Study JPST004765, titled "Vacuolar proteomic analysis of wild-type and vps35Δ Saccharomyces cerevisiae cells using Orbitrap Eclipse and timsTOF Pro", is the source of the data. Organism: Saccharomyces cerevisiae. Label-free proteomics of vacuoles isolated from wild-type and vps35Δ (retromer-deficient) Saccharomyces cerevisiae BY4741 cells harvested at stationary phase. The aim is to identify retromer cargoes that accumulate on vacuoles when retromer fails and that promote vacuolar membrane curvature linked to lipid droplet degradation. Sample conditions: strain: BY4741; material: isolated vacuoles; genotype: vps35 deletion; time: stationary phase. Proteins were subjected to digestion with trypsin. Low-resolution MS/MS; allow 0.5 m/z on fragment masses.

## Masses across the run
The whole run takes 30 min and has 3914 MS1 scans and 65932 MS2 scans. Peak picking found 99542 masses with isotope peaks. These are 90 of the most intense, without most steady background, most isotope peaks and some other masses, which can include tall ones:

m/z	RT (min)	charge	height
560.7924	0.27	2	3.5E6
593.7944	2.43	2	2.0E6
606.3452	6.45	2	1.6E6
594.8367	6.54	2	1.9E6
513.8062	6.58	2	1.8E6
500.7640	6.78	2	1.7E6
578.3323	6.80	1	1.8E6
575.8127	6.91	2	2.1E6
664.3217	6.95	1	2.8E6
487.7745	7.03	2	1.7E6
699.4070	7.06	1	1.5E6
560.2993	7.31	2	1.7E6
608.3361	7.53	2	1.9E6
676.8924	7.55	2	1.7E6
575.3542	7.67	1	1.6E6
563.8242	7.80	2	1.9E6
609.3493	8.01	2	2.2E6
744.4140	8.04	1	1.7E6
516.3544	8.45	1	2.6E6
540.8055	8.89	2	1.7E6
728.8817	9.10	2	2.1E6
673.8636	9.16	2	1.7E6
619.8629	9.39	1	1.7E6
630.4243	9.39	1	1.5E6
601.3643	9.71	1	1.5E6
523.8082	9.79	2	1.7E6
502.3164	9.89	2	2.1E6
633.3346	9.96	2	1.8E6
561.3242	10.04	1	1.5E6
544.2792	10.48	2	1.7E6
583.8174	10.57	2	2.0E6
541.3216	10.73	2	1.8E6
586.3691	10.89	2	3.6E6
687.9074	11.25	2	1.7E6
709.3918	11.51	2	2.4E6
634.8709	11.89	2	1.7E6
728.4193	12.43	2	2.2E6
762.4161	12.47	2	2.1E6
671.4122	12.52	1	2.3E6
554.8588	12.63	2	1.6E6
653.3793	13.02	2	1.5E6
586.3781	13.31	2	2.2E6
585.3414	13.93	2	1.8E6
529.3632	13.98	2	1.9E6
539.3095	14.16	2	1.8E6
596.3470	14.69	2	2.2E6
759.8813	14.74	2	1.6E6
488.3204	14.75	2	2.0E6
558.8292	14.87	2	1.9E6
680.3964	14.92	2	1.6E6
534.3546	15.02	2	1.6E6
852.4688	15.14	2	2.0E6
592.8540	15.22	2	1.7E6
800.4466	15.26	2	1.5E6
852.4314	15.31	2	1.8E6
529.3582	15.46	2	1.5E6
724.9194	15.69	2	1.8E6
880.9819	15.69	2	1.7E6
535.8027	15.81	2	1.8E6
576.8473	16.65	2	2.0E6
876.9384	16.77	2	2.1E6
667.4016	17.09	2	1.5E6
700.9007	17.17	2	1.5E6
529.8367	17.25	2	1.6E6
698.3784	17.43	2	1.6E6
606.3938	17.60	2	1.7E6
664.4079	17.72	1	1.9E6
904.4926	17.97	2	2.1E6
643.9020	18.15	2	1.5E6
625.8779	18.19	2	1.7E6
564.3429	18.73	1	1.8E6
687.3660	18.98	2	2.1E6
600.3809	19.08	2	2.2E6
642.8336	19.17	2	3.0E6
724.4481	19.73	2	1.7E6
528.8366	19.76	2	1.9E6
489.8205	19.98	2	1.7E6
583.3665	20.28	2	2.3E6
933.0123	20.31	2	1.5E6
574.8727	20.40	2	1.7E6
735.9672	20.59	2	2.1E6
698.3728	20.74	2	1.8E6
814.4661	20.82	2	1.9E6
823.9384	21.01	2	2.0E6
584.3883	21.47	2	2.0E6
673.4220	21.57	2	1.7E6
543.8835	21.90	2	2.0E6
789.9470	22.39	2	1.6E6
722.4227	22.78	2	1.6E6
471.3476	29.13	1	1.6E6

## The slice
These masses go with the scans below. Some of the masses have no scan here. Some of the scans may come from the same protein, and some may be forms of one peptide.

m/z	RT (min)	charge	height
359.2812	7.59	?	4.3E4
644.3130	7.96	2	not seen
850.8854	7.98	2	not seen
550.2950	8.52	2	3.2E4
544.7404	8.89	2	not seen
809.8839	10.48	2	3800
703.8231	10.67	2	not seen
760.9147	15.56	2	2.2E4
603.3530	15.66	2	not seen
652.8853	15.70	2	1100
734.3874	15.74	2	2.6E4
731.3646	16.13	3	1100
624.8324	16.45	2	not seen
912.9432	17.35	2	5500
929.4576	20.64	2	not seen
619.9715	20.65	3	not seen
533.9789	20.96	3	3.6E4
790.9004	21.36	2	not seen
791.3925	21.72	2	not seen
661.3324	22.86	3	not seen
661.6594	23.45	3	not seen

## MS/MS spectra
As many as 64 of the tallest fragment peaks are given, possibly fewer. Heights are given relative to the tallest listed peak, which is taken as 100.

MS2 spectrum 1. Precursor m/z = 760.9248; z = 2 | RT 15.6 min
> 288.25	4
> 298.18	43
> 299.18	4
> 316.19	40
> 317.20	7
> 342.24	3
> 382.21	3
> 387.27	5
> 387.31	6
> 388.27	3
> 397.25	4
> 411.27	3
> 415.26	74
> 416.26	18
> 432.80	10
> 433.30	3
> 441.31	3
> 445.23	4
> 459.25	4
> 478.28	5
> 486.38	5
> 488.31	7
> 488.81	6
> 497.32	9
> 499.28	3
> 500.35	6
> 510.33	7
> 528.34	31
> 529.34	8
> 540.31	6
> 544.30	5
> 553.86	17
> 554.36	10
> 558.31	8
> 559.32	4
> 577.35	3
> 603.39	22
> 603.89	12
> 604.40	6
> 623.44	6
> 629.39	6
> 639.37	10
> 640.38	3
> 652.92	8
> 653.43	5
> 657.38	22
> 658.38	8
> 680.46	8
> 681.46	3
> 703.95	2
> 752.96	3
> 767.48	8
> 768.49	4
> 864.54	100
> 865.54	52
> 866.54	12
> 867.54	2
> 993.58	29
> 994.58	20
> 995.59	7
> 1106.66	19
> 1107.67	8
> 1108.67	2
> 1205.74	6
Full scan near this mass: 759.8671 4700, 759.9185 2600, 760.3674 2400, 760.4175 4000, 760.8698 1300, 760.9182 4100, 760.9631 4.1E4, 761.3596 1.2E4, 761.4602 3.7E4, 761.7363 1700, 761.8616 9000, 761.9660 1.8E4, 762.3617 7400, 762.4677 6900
Rank 1: DTVVLEPSGHVVLR 0.99
From: Iron transport multicopper oxidase FET5 (FET5, P43561)
Annotated peaks: 298.18 b3-H2O | 316.19 b3 | 397.25 b4-H2O | 415.26 b4 | 416.26 b4+i | 432.80 y8²⁺ | 486.38 y4 | 497.32 y9²⁺ | 500.35 a5 | 510.33 b5-H2O | 528.34 b5 | 529.34 b5+i | 553.86 y10²⁺ | 603.39 y11²⁺ | 623.44 y5 | 629.39 a6 | 639.37 b6-H2O | 652.92 y12²⁺ | 657.38 b6 | 658.38 b6+i | 680.46 y6 | 681.46 y6+i | 767.48 y7 | 768.49 y7+i | 864.54 y8 | 865.54 y8+i | 993.58 y9 | 994.58 y9+i | 1106.66 y10 | 1107.67 y10+i | 1205.74 y11

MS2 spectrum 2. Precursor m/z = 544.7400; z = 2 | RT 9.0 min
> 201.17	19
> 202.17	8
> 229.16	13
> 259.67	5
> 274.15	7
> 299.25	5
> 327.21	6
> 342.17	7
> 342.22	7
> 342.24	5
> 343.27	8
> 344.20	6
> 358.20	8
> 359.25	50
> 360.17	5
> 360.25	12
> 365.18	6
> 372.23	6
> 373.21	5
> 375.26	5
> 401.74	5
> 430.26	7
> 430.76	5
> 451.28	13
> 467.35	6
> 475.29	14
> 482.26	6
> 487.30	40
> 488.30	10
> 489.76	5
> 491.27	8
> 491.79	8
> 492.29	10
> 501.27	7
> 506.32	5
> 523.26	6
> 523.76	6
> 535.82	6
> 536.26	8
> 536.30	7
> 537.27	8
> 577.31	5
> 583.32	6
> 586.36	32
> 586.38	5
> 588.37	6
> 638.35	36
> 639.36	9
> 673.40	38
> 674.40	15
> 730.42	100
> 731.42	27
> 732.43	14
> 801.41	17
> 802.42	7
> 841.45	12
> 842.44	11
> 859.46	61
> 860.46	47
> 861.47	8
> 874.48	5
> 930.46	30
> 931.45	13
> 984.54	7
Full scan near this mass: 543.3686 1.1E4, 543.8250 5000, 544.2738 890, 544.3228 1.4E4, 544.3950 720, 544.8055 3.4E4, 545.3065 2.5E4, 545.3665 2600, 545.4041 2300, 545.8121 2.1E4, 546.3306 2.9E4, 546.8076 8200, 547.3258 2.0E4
Rank 1: NNMNQQDPK 0.75; else something unlisted 0.25
From: Iron-sulfur protein biogenesis, desulfurase-interacting protein (ISD11, A6ZQZ9), if the peptide is right
Annotated peaks: 201.17 a2 | 229.16 b2 | 343.27 b3-NH3 | 359.25 y3 | 360.17 b3 | 430.76 y7²⁺ | 487.30 y4 | 488.30 y4+i | 535.82 parent-H2O²⁺ | 730.42 b6 | 731.42 b6+i | 860.46 y7 | 861.47 y7+i

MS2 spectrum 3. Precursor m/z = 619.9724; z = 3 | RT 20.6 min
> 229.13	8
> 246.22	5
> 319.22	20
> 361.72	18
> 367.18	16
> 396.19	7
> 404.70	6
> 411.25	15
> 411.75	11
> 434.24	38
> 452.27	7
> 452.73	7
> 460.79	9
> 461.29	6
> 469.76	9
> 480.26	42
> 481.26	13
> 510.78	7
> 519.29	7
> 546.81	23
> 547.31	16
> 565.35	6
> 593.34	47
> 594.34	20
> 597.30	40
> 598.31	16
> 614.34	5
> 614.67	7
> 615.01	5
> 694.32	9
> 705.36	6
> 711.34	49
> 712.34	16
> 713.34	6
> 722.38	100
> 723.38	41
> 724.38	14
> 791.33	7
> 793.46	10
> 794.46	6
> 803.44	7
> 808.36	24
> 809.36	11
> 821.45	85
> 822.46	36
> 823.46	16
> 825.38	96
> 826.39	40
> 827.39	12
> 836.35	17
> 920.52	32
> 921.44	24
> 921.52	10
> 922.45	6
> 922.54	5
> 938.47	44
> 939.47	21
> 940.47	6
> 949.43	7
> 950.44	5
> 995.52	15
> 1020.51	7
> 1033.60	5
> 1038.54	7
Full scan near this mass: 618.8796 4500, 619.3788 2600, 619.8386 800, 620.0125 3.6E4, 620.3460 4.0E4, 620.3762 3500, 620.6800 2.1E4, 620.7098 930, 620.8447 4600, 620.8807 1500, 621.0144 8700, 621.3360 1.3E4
Rank 1: HNDIIEVVLNNYDSGR 0.99
From: Iron transport multicopper oxidase FET5 (FET5, P43561)
Annotated peaks: 319.22 y3 | 361.72 b6²⁺ | 367.18 b3 | 411.25 b7²⁺ | 434.24 y4 | 460.79 b8²⁺ or y8-H2O²⁺ | 469.76 y8²⁺ | 480.26 b4 | 481.26 b4+i | 519.29 y9²⁺ | 593.34 b5 | 594.34 b5+i | 597.30 y5 | 598.31 y5+i | 694.32 y6-NH3 | 705.36 b6-NH3 | 711.34 y6 | 712.34 y6+i | 722.38 b6 | 723.38 b6+i | 793.46 a7 | 803.44 b7-H2O | 808.36 y7-NH3 | 809.36 y7-NH3+i | 821.45 b7 | 822.46 b7+i | 825.38 y7 | 826.39 y7+i | 920.52 b8 | 921.44 b8+i | 938.47 y8 | 939.47 y8+i | 1020.51 y9-NH3 | 1033.60 b9

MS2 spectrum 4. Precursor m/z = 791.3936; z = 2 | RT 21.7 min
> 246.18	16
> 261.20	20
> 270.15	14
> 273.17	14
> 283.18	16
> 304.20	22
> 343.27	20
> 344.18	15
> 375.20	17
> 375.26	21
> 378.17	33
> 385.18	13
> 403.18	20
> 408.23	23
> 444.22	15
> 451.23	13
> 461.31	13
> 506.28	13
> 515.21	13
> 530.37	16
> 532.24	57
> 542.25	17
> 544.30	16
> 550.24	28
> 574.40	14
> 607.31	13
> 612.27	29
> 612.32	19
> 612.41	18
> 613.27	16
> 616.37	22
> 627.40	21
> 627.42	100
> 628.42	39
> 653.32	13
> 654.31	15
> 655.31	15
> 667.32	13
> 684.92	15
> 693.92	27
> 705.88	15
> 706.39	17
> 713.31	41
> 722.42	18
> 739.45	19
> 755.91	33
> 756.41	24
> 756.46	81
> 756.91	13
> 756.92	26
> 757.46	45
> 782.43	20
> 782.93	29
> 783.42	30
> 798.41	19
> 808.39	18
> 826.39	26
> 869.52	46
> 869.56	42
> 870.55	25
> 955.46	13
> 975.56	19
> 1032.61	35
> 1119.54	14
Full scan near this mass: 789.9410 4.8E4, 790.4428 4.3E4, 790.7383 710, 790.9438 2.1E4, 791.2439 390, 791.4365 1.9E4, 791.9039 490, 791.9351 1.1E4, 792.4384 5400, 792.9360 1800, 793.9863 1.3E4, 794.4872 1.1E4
Rank 1: ATN[Deamidated]DFYLEPLIER 0.95
From: Iron transport multicopper oxidase FET5 (FET5, P43561)
Annotated peaks: 270.15 b3-H2O | 304.20 y2 | 375.26 a4 | 385.18 b4-H2O | 403.18 b4 | 530.37 y4 | 532.24 b5-H2O | 550.24 b5 | 627.42 y5 | 628.42 y5+i | 713.31 b6 | 739.45 y6-NH3 | 755.91 y12²⁺ | 756.46 y6 | 782.43 parent-H2O²⁺ | 798.41 a7 | 808.39 b7-H2O | 826.39 b7 | 869.52 y7 | 955.46 b8 | 1032.61 y8

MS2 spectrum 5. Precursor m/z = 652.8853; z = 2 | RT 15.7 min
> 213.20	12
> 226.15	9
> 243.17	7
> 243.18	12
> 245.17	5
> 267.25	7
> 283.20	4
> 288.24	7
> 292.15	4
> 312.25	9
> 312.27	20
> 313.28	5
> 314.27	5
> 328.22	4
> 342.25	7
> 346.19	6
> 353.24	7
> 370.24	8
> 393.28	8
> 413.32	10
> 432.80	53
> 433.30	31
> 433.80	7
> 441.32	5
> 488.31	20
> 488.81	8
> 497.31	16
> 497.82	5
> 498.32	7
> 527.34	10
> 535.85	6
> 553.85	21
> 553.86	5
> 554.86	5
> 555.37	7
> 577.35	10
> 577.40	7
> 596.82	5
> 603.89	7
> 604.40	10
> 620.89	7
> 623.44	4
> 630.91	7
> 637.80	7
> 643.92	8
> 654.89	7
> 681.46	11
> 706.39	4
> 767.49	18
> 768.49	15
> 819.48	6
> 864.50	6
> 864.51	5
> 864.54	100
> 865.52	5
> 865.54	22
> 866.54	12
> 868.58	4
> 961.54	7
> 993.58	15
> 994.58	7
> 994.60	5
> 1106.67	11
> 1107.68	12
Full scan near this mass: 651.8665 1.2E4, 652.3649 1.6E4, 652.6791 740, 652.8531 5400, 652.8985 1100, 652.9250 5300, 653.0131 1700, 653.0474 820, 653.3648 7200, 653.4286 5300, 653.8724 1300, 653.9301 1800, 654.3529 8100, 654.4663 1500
Against scan 1, this peptide measures about 216.08 Da lighter. The peaks in common include that scan's y5, y7, y8, y8²⁺, y9, y9²⁺, y10 and y10²⁺. Moved by the same mass: scan 1's b5 to 312.27 (b3 here), b6 to 441.32 (b4 here).
Rank 1: VVLEPSGHVVLR 0.99
From: Iron transport multicopper oxidase FET5 (FET5, P43561)
Annotated peaks: 288.24 y2 | 312.27 b3 | 370.24 y3-NH3 | 413.32 a4 | 432.80 y8²⁺ | 441.32 b4 | 488.31 y9-H2O²⁺ | 497.31 y9²⁺ | 553.85 y10²⁺ | 623.44 y5 | 643.92 parent-H2O²⁺ | 767.49 y7 | 819.48 b8 | 864.54 y8 | 865.52 y8+i | 993.58 y9 | 994.58 y9+i | 1106.67 y10

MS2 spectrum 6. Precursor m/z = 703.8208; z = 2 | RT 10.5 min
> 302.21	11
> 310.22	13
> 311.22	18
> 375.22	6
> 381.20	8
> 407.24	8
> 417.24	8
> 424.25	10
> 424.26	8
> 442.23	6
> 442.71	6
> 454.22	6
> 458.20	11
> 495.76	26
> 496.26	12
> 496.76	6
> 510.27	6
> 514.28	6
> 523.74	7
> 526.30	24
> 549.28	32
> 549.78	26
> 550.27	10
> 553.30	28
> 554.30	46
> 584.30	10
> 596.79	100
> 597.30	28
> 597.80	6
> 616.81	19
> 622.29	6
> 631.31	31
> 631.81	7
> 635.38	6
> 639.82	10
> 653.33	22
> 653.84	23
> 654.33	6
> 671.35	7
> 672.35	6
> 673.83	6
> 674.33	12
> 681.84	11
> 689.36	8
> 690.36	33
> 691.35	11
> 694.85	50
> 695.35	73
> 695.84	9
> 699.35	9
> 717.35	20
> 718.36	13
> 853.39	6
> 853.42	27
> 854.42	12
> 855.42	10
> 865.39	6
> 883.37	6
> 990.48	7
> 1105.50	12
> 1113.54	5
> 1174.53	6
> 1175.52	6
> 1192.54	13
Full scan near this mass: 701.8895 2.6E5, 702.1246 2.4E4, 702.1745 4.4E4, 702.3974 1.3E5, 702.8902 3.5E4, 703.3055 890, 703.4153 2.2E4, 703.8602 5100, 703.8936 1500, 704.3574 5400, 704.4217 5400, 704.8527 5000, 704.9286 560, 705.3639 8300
Rank 1: TLSDHYHENYK 0.99
From: Iron transport multicopper oxidase FET5 (FET5, P43561)
Annotated peaks: 302.21 b3 | 310.22 y2 | 407.24 y3-NH3 | 417.24 b4 | 424.25 y3 | 495.76 y7²⁺ | 526.30 a5 | 549.28 b9²⁺ | 553.30 y4 | 554.30 b5 | 596.79 y9²⁺ | 653.33 y10²⁺ | 689.36 a6 | 690.36 y5 | 691.35 y5+i | 694.85 parent-H2O²⁺ | 699.35 b6-H2O | 717.35 b6 | 853.42 y6 | 854.42 b7 | 990.48 y7 | 1105.50 y8 | 1174.53 y9-H2O | 1175.52 y9-NH3 | 1192.54 y9

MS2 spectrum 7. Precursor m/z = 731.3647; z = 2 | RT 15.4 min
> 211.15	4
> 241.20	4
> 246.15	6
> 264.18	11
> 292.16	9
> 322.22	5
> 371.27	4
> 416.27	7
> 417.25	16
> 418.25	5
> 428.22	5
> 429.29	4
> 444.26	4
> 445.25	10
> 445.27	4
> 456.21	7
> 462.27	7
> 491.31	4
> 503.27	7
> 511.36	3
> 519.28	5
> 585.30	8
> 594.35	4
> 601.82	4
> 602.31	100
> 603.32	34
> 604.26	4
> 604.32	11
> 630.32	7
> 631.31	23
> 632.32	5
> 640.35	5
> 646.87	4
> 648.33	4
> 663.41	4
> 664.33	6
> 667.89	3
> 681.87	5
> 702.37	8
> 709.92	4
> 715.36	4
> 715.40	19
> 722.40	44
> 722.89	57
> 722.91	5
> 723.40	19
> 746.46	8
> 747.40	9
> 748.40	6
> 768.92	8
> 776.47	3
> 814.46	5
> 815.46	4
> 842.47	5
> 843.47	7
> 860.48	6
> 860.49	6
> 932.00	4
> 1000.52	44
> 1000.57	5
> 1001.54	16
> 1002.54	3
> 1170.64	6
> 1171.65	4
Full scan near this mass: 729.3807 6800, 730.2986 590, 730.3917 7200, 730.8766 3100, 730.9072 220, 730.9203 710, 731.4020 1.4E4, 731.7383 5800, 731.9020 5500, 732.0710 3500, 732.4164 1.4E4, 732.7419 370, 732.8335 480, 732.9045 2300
Rank 1: QYGIGEVIPNDEK 0.99
From: Iron transport multicopper oxidase FET5 (FET5, P43561)
Annotated peaks: 264.18 a2 | 292.16 b2 | 444.26 b4-H2O | 445.25 b4-NH3 | 462.27 b4 | 491.31 a5 | 519.28 b5 | 585.30 y5-NH3 | 602.31 y5 | 603.32 y5+i | 630.32 b6-H2O | 631.31 b6-NH3 | 632.32 b6-NH3+i | 648.33 b6 | 715.40 y6 | 722.40 parent-H2O²⁺ | 747.40 b7 | 814.46 y7 | 842.47 b8-H2O | 843.47 b8-NH3 | 860.48 b8 | 1000.52 y9 | 1170.64 y11 | 1171.65 y11+i

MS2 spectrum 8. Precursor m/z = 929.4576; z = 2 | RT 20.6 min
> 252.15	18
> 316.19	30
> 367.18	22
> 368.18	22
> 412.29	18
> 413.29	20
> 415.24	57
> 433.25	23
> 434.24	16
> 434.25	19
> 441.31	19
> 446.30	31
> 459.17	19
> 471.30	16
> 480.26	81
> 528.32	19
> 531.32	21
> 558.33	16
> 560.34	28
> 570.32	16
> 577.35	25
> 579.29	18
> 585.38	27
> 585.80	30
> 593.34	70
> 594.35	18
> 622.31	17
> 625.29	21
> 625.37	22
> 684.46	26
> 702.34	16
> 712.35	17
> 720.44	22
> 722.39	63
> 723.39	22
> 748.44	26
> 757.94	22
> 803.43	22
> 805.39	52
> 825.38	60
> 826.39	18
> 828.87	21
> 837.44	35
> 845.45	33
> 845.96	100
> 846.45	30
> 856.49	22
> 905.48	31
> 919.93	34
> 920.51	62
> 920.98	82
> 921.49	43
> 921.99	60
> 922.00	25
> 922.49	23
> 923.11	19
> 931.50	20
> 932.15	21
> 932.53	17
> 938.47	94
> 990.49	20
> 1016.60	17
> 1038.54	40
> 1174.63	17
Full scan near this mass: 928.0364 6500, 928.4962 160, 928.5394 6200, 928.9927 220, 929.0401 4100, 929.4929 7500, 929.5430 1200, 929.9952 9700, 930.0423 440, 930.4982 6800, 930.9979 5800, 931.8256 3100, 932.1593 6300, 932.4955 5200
Same neutral mass as scan 3, in a different charge state and at about the same time. The peaks in common include scan 3's b3, b4, b5, b6, y4, y7 and y8.
Rank 1: HNDIIEVVLNNYDSGR 0.99
From: Iron transport multicopper oxidase FET5 (FET5, P43561)
Annotated peaks: 252.15 b2 | 367.18 b3 | 434.25 y4 | 480.26 b4 | 579.29 y5-H2O | 593.34 b5 | 594.35 b5+i | 722.39 b6 | 723.39 b6+i | 803.43 b7-H2O | 825.38 y7 | 826.39 y7+i | 938.47 y8 | 1016.60 b9-NH3

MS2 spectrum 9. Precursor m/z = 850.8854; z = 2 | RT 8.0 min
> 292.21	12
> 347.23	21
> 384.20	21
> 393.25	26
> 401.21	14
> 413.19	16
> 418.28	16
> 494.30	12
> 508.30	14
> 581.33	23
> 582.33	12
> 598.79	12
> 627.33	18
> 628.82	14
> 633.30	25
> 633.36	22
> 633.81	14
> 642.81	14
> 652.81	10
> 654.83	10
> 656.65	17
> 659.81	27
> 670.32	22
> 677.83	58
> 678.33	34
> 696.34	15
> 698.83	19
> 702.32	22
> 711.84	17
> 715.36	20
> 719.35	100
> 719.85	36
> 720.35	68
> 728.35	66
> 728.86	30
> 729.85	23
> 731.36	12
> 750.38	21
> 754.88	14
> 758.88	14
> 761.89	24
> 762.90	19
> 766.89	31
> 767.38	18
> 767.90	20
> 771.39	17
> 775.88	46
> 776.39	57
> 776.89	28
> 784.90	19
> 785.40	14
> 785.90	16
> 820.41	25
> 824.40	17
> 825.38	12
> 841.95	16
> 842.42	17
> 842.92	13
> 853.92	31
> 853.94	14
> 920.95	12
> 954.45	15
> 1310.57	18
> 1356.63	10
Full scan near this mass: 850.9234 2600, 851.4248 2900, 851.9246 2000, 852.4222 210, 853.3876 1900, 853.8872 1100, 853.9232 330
Rank 1: KYTTSEQDDQSATIN 0.99
From: General negative regulator of transcription subunit 1 (CDC39, P25655)
Annotated peaks: 292.21 b2 | 347.23 y3 | 393.25 b3 | 401.21 y4-NH3 | 418.28 y4 | 494.30 b4 | 581.33 b5 | 582.33 b5+i | 633.30 y6 | 677.83 b12²⁺ | 728.35 b13²⁺ | 731.36 y7-NH3 | 820.41 b7-H2O | 841.95 parent-H2O²⁺

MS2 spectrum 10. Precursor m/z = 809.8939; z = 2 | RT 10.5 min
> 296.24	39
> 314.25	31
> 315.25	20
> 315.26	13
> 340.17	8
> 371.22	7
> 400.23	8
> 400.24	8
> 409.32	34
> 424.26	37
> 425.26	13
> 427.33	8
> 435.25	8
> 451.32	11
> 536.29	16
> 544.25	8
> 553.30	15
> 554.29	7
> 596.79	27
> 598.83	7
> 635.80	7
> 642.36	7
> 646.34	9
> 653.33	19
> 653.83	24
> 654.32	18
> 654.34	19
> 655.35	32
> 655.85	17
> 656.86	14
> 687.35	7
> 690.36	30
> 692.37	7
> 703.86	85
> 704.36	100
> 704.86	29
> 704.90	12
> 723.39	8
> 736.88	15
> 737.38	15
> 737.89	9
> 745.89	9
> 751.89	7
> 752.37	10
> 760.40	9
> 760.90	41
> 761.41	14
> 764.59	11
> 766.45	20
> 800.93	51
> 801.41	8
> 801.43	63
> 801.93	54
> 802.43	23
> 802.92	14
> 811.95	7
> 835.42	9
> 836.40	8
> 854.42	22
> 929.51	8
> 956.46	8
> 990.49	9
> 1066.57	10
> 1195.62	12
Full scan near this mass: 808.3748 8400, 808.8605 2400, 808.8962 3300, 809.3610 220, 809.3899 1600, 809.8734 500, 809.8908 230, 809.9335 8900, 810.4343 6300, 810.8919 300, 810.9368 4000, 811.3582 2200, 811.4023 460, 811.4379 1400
Relative to scan 6, this peptide measures about 212.15 Da heavier. The peaks in common include that scan's y3, y4, y5, y7, y9²⁺ and y10²⁺. Shifted by that mass, divided by the ion's charge: scan 6's b5 to 766.45 (b7 here), b6 to 929.51 (b8 here), b7 to 1066.57 (b9 here), b9²⁺ to 655.35 (b11²⁺ here).
Rank 1: VITLSDHYHENYK 0.99
From: Iron transport multicopper oxidase FET5 (FET5, P43561)
Annotated peaks: 296.24 b3-H2O | 314.25 b3 | 409.32 b4-H2O | 424.26 y3 | 425.26 y3+i | 427.33 b4 | 536.29 y4-NH3 | 553.30 y4 | 554.29 y4+i | 596.79 y9²⁺ | 653.33 y10²⁺ | 655.35 b11²⁺ | 690.36 y5 | 703.86 y11²⁺ | 736.88 b12²⁺ | 760.40 y12²⁺ | 766.45 b7 | 800.93 parent-H2O²⁺ | 835.42 y6-H2O | 929.51 b8 | 990.49 y7 | 1066.57 b9 | 1195.62 b10

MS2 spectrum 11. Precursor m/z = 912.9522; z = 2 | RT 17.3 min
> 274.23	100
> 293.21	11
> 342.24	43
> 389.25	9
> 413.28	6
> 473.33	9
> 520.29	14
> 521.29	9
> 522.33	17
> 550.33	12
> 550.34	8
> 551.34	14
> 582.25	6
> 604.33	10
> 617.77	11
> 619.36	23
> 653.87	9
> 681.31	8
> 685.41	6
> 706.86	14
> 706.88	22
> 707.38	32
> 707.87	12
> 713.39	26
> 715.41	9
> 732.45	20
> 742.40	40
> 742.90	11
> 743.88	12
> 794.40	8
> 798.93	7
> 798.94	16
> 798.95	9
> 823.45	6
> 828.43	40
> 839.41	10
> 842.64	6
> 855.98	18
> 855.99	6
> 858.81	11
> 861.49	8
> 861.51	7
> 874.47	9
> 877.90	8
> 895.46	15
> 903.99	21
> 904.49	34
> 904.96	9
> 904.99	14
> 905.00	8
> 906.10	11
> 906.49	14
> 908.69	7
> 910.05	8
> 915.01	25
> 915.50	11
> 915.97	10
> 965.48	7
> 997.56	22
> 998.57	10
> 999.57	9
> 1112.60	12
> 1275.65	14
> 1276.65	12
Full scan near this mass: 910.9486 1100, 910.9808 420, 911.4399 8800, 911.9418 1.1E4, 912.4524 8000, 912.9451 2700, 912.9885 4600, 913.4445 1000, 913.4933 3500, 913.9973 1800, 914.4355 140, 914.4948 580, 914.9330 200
Rank 1: DLLAHYDHQIVMDVR 0.99
From: Iron transport multicopper oxidase FET5 (FET5, P43561)
Annotated peaks: 274.23 y2 | 342.24 b3 | 389.25 y3 | 413.28 b4 | 520.29 y4 | 522.33 a5 | 550.33 b5 | 619.36 y5 | 685.41 a6 | 706.88 y11²⁺ | 713.39 b6 | 715.41 y6-NH3 | 732.45 y6 | 742.40 y12²⁺ | 798.94 y13²⁺ | 828.43 b7 | 842.64 y7-H2O | 903.99 parent-H2O²⁺ | 965.48 b8 | 997.56 y8 | 998.57 y8+i | 1112.60 y9 | 1275.65 y10 | 1276.65 y10+i

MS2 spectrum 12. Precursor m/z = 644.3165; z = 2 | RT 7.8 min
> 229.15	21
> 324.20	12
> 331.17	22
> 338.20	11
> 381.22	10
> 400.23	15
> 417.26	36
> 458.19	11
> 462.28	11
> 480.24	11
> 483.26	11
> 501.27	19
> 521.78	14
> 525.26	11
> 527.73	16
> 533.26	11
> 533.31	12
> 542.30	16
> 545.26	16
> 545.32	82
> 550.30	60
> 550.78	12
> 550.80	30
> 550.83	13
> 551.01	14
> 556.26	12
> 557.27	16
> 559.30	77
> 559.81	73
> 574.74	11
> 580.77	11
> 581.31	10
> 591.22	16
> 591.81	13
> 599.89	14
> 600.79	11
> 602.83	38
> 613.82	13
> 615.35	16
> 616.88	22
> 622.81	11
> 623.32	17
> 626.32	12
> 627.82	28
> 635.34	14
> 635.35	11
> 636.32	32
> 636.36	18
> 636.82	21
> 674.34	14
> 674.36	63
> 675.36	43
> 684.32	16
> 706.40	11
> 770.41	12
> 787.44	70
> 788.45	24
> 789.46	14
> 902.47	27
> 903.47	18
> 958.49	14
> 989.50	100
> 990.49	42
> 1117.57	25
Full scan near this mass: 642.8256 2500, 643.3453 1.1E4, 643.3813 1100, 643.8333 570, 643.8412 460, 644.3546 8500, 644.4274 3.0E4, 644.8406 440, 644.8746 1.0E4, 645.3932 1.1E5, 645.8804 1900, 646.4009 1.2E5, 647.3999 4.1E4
Rank 1: AVQSDLEQNQR 0.99
From: General negative regulator of transcription subunit 1 (CDC39, P25655)
Annotated peaks: 400.23 y3-NH3 | 417.26 y3 | 483.26 b5-H2O | 501.27 b5 | 545.32 y4 | 559.30 y9²⁺ | 635.34 parent-H2O²⁺ | 674.36 y5 | 770.41 y6-NH3 | 787.44 y6 | 788.45 y6+i | 902.47 y7 | 903.47 y7+i | 989.50 y8 | 990.49 y8+i | 1117.57 y9

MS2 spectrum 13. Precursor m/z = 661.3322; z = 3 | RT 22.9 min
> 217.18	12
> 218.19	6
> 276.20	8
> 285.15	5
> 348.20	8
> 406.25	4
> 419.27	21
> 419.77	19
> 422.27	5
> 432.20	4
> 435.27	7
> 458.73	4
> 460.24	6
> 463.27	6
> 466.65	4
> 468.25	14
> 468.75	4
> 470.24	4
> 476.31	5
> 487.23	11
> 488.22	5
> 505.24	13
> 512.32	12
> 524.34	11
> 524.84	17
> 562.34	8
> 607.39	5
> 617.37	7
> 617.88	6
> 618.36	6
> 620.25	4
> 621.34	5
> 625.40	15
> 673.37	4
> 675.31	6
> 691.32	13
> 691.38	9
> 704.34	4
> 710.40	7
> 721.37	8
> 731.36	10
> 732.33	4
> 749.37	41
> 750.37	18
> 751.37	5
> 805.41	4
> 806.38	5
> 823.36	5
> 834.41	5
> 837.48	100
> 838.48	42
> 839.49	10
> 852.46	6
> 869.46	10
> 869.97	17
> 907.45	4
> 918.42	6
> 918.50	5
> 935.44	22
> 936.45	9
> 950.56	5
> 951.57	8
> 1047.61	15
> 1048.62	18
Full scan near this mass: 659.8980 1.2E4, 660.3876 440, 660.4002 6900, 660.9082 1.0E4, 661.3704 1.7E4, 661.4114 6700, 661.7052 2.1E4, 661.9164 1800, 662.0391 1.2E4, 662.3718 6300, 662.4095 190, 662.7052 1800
Rank 1: MIGFNGEWPLPDIHVEK 0.99
From: Iron transport multicopper oxidase FET5 (FET5, P43561)
Annotated peaks: 217.18 a2 | 276.20 y2 | 419.27 y7²⁺ | 468.25 b8²⁺ | 512.32 y4 | 524.34 y9²⁺ | 607.39 y5-H2O | 617.37 y10²⁺ | 620.25 b6 | 625.40 y5 | 710.40 y12²⁺ | 721.37 a7 | 731.36 b7-H2O | 749.37 b7 | 750.37 b7+i | 837.48 y7 | 838.48 y7+i | 869.46 y15²⁺ | 935.44 b8 | 936.45 b8+i | 950.56 y8 | 1047.61 y9

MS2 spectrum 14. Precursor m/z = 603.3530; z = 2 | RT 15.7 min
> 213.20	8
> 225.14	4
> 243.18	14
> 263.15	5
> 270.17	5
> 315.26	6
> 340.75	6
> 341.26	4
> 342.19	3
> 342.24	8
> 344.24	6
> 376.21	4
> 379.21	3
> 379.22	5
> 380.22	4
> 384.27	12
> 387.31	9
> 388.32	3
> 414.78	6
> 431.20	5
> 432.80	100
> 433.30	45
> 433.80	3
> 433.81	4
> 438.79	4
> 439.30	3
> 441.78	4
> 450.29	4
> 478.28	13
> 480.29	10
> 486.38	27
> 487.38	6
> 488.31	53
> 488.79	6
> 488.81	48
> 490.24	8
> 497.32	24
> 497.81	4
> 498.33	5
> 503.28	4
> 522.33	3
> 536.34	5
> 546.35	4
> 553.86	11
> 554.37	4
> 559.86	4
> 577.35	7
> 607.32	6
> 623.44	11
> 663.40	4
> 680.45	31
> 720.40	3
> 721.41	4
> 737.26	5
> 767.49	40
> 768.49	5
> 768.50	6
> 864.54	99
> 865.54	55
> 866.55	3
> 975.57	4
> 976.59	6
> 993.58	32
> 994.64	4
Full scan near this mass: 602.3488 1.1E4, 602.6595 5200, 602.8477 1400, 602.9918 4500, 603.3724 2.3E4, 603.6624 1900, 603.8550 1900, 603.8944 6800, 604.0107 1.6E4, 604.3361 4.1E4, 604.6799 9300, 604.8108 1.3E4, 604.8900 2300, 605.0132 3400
Compared with scan 5, the neutral mass is about 99.06 Da lighter. Shared peaks include that scan's y5, y7, y8, y8²⁺, y9, y9²⁺ and y10²⁺. Shifted by that mass: scan 5's b3 to 213.20 (b2 here), b4 to 342.24 (b3 here), b8 to 720.40 (b7 here).
Rank 1: VLEPSGHVVLR 0.99
From: Iron transport multicopper oxidase FET5 (FET5, P43561)
Annotated peaks: 213.20 b2 | 340.75 y6²⁺ | 342.24 b3 | 384.27 y7²⁺ | 387.31 y3 | 388.32 y3+i | 432.80 y8²⁺ | 439.30 b4 | 486.38 y4 | 487.38 y4+i | 488.31 y9-H2O²⁺ | 497.32 y9²⁺ | 553.86 y10²⁺ | 623.44 y5 | 663.40 y6-NH3 | 680.45 y6 | 720.40 b7 | 767.49 y7 | 768.49 y7+i | 864.54 y8 | 865.54 y8+i | 975.57 y9-H2O | 976.59 y9-NH3 | 993.58 y9 | 994.64 y9+i

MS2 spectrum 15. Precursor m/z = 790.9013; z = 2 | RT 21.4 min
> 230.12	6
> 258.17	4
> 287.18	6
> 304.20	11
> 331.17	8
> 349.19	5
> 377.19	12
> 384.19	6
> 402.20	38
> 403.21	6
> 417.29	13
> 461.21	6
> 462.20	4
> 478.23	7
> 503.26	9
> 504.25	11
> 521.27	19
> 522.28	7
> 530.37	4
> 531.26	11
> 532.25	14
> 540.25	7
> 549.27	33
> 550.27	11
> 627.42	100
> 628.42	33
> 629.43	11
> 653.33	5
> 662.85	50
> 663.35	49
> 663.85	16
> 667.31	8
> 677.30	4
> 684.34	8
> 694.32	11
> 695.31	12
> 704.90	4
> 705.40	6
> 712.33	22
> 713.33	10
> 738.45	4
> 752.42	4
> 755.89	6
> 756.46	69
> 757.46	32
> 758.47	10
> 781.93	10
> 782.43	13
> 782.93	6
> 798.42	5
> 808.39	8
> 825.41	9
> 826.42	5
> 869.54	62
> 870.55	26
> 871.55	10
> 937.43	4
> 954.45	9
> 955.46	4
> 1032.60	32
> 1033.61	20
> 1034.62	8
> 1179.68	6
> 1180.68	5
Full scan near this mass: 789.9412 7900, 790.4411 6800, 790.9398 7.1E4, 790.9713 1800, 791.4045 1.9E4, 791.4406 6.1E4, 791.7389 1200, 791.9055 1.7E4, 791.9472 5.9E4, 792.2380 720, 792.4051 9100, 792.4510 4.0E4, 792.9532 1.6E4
Compared with scan 4, the neutral mass is about 0.98 Da lighter. Recurring here: that scan's y2, y4, y5, y6, y7 and y8.
Rank 1: ATNDFYLEPLIER 0.99
From: Iron transport multicopper oxidase FET5 (FET5, P43561)
Annotated peaks: 304.20 y2 | 384.19 b4-H2O | 402.20 b4 | 403.21 b4+i | 417.29 y3 | 521.27 a5 | 530.37 y4 | 531.26 b5-H2O | 532.25 b5-NH3 | 549.27 b5 | 550.27 b5+i | 627.42 y5 | 628.42 y5+i | 684.34 a6 | 694.32 b6-H2O | 695.31 b6-NH3 | 704.90 y11²⁺ | 712.33 b6 | 713.33 b6+i | 738.45 y6-H2O | 756.46 y6 | 757.46 y6+i | 781.93 parent-H2O²⁺ | 808.39 b7-NH3 | 825.41 b7 | 826.42 b7+i | 869.54 y7 | 870.55 y7+i | 937.43 b8-NH3 | 954.45 b8 | 955.46 b8+i | 1032.60 y8 | 1033.61 y8+i | 1179.68 y9 | 1180.68 y9+i

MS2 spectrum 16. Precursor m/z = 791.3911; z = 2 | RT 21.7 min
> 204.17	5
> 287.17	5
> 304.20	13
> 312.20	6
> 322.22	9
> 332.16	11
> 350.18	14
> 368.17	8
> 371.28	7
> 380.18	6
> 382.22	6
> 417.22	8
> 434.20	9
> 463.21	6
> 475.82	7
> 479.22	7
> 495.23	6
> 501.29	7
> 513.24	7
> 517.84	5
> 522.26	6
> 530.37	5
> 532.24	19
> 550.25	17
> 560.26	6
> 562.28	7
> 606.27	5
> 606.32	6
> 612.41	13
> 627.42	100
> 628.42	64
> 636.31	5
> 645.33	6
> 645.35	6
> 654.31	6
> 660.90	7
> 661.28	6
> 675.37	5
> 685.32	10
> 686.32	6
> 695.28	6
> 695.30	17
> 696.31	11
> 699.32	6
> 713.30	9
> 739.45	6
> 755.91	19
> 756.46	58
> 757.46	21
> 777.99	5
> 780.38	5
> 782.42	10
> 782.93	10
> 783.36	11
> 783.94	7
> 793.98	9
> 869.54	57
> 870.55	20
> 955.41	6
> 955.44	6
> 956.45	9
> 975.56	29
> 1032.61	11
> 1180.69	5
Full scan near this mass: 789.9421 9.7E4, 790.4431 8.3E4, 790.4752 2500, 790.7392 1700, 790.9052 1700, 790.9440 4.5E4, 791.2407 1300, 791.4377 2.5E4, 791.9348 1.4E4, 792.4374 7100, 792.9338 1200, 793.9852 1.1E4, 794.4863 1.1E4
Same precursor as scan 4 and at about the same time. Shared peaks include scan 4's b8, y2, y4, y5, y6, y7, y8 and y12²⁺.
Rank 1: ATN[Deamidated]DFYLEPLIER 0.90
From: Iron transport multicopper oxidase FET5 (FET5, P43561)
Annotated peaks: 287.17 y2-NH3 | 304.20 y2 | 417.22 y3 | 513.24 y4-NH3 | 522.26 a5 | 530.37 y4 | 532.24 b5-H2O | 550.25 b5 | 627.42 y5 | 685.32 a6 | 695.30 b6-H2O | 713.30 b6 | 739.45 y6-NH3 | 755.91 y12²⁺ | 756.46 y6 | 757.46 y6+i | 782.42 parent-H2O²⁺ | 869.54 y7 | 870.55 y7+i | 955.41 b8 | 1032.61 y8

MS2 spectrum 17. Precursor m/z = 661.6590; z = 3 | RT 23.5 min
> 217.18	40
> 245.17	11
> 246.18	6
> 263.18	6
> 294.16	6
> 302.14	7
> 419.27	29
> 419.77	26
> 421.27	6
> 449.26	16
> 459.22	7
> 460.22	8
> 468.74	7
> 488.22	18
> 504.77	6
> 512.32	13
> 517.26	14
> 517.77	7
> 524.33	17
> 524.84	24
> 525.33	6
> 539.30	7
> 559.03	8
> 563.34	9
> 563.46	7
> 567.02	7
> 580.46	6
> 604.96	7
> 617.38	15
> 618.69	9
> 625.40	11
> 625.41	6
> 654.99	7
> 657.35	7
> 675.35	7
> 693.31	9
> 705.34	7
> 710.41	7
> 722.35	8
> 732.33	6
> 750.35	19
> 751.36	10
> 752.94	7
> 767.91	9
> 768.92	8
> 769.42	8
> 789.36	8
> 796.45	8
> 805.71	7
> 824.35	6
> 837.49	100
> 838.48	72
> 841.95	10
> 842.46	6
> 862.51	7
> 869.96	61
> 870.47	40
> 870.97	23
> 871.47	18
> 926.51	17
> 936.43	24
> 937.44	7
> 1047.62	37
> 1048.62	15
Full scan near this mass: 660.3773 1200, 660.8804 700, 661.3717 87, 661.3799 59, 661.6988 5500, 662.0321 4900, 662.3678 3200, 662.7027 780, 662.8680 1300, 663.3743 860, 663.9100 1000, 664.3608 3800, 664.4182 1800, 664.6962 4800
Against scan 13, this peptide measures about 0.98 Da heavier. The peaks in common include that scan's y5, y7, y7²⁺, y9, y9²⁺, y10²⁺, y12²⁺ and y15²⁺.
Rank 1: MIGFN[Deamidated]GEWPLPDIHVEK 0.95
From: Iron transport multicopper oxidase FET5 (FET5, P43561)
Annotated peaks: 217.18 a2 | 245.17 b2 | 302.14 b3 | 419.27 y7²⁺ | 421.27 a4 | 449.26 b4 | 468.74 b8²⁺ | 512.32 y4 | 517.26 b9²⁺ | 524.33 y9²⁺ | 617.38 y10²⁺ | 625.40 y5 | 710.41 y12²⁺ | 732.33 b7-H2O | 750.35 b7 | 751.36 b7+i | 767.91 y13²⁺ | 837.49 y7 | 869.96 y15²⁺ | 926.51 y16²⁺ | 936.43 b8 | 937.44 b8+i | 1047.62 y9 | 1048.62 y9+i

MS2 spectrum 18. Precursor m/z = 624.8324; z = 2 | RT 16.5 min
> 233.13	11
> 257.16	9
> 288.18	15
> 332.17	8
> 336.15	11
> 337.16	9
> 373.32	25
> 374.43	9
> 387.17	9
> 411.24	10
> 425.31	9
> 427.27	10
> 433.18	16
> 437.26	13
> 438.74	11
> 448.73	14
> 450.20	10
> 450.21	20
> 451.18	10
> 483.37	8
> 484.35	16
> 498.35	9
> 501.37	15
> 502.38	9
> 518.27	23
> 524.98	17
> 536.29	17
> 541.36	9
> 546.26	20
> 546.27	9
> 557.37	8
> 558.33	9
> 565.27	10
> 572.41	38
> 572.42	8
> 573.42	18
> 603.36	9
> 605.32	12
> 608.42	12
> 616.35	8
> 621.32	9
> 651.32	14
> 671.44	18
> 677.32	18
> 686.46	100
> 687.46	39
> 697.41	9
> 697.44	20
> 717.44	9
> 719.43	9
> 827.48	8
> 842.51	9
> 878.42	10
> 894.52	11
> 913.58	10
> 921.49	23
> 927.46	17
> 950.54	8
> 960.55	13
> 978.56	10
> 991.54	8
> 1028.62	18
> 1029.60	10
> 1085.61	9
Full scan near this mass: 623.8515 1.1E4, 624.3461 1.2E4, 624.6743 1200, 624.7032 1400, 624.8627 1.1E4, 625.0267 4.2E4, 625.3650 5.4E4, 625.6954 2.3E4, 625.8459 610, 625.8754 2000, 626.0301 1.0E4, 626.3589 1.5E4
Rank 1: YGDNINAQLLK 0.99
From: Iron transport multicopper oxidase FET5 (FET5, P43561)
Annotated peaks: 336.15 b3 | 373.32 y3 | 374.43 y3+i | 433.18 b4-NH3 | 450.21 b4 | 483.37 y4-H2O | 484.35 y4-NH3 | 501.37 y4 | 546.26 b5-NH3 | 572.41 y5 | 677.32 b6 | 686.46 y6 | 687.46 y6+i | 913.58 y8 | 1028.62 y9 | 1029.60 y9+i | 1085.61 y10

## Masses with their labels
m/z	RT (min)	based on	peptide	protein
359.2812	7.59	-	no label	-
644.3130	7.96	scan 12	AVQSDLEQNQR	CDC39
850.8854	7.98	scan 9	KYTTSEQDDQSATIN	CDC39
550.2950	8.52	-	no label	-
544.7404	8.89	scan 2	NNMNQQDPK (uncertain)	ISD11, if the peptide is right
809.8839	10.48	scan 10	VITLSDHYHENYK	FET5
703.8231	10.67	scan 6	TLSDHYHENYK	FET5
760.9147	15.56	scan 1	DTVVLEPSGHVVLR	FET5
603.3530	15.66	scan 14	VLEPSGHVVLR	FET5
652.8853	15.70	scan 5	VVLEPSGHVVLR	FET5
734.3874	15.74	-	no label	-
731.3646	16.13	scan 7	QYGIGEVIPNDEK	FET5
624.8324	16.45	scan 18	YGDNINAQLLK	FET5
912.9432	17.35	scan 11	DLLAHYDHQIVMDVR	FET5
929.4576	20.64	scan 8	HNDIIEVVLNNYDSGR	FET5
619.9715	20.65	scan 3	HNDIIEVVLNNYDSGR	FET5
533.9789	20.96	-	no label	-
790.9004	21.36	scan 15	ATNDFYLEPLIER	FET5
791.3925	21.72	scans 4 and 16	ATN[Deamidated]DFYLEPLIER	FET5
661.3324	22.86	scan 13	MIGFNGEWPLPDIHVEK	FET5
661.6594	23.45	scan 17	MIGFN[Deamidated]GEWPLPDIHVEK	FET5

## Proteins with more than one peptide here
- Scans 1, 3, 4, 5, 6, 7, 8, 10, 11, 13, 14, 15, 16, 17 and 18: 11 peptides of Iron transport multicopper oxidase FET5 (FET5, P43561). These scans cover residues 42-58, 159-171, 322-349, 391-417, 471-484 and 591-603 of its 622 residues.
- Scans 9 and 12: 2 peptides of General negative regulator of transcription subunit 1 (CDC39, P25655). These scans cover residues 1355-1365 and 2084-2098 of its 2108 residues.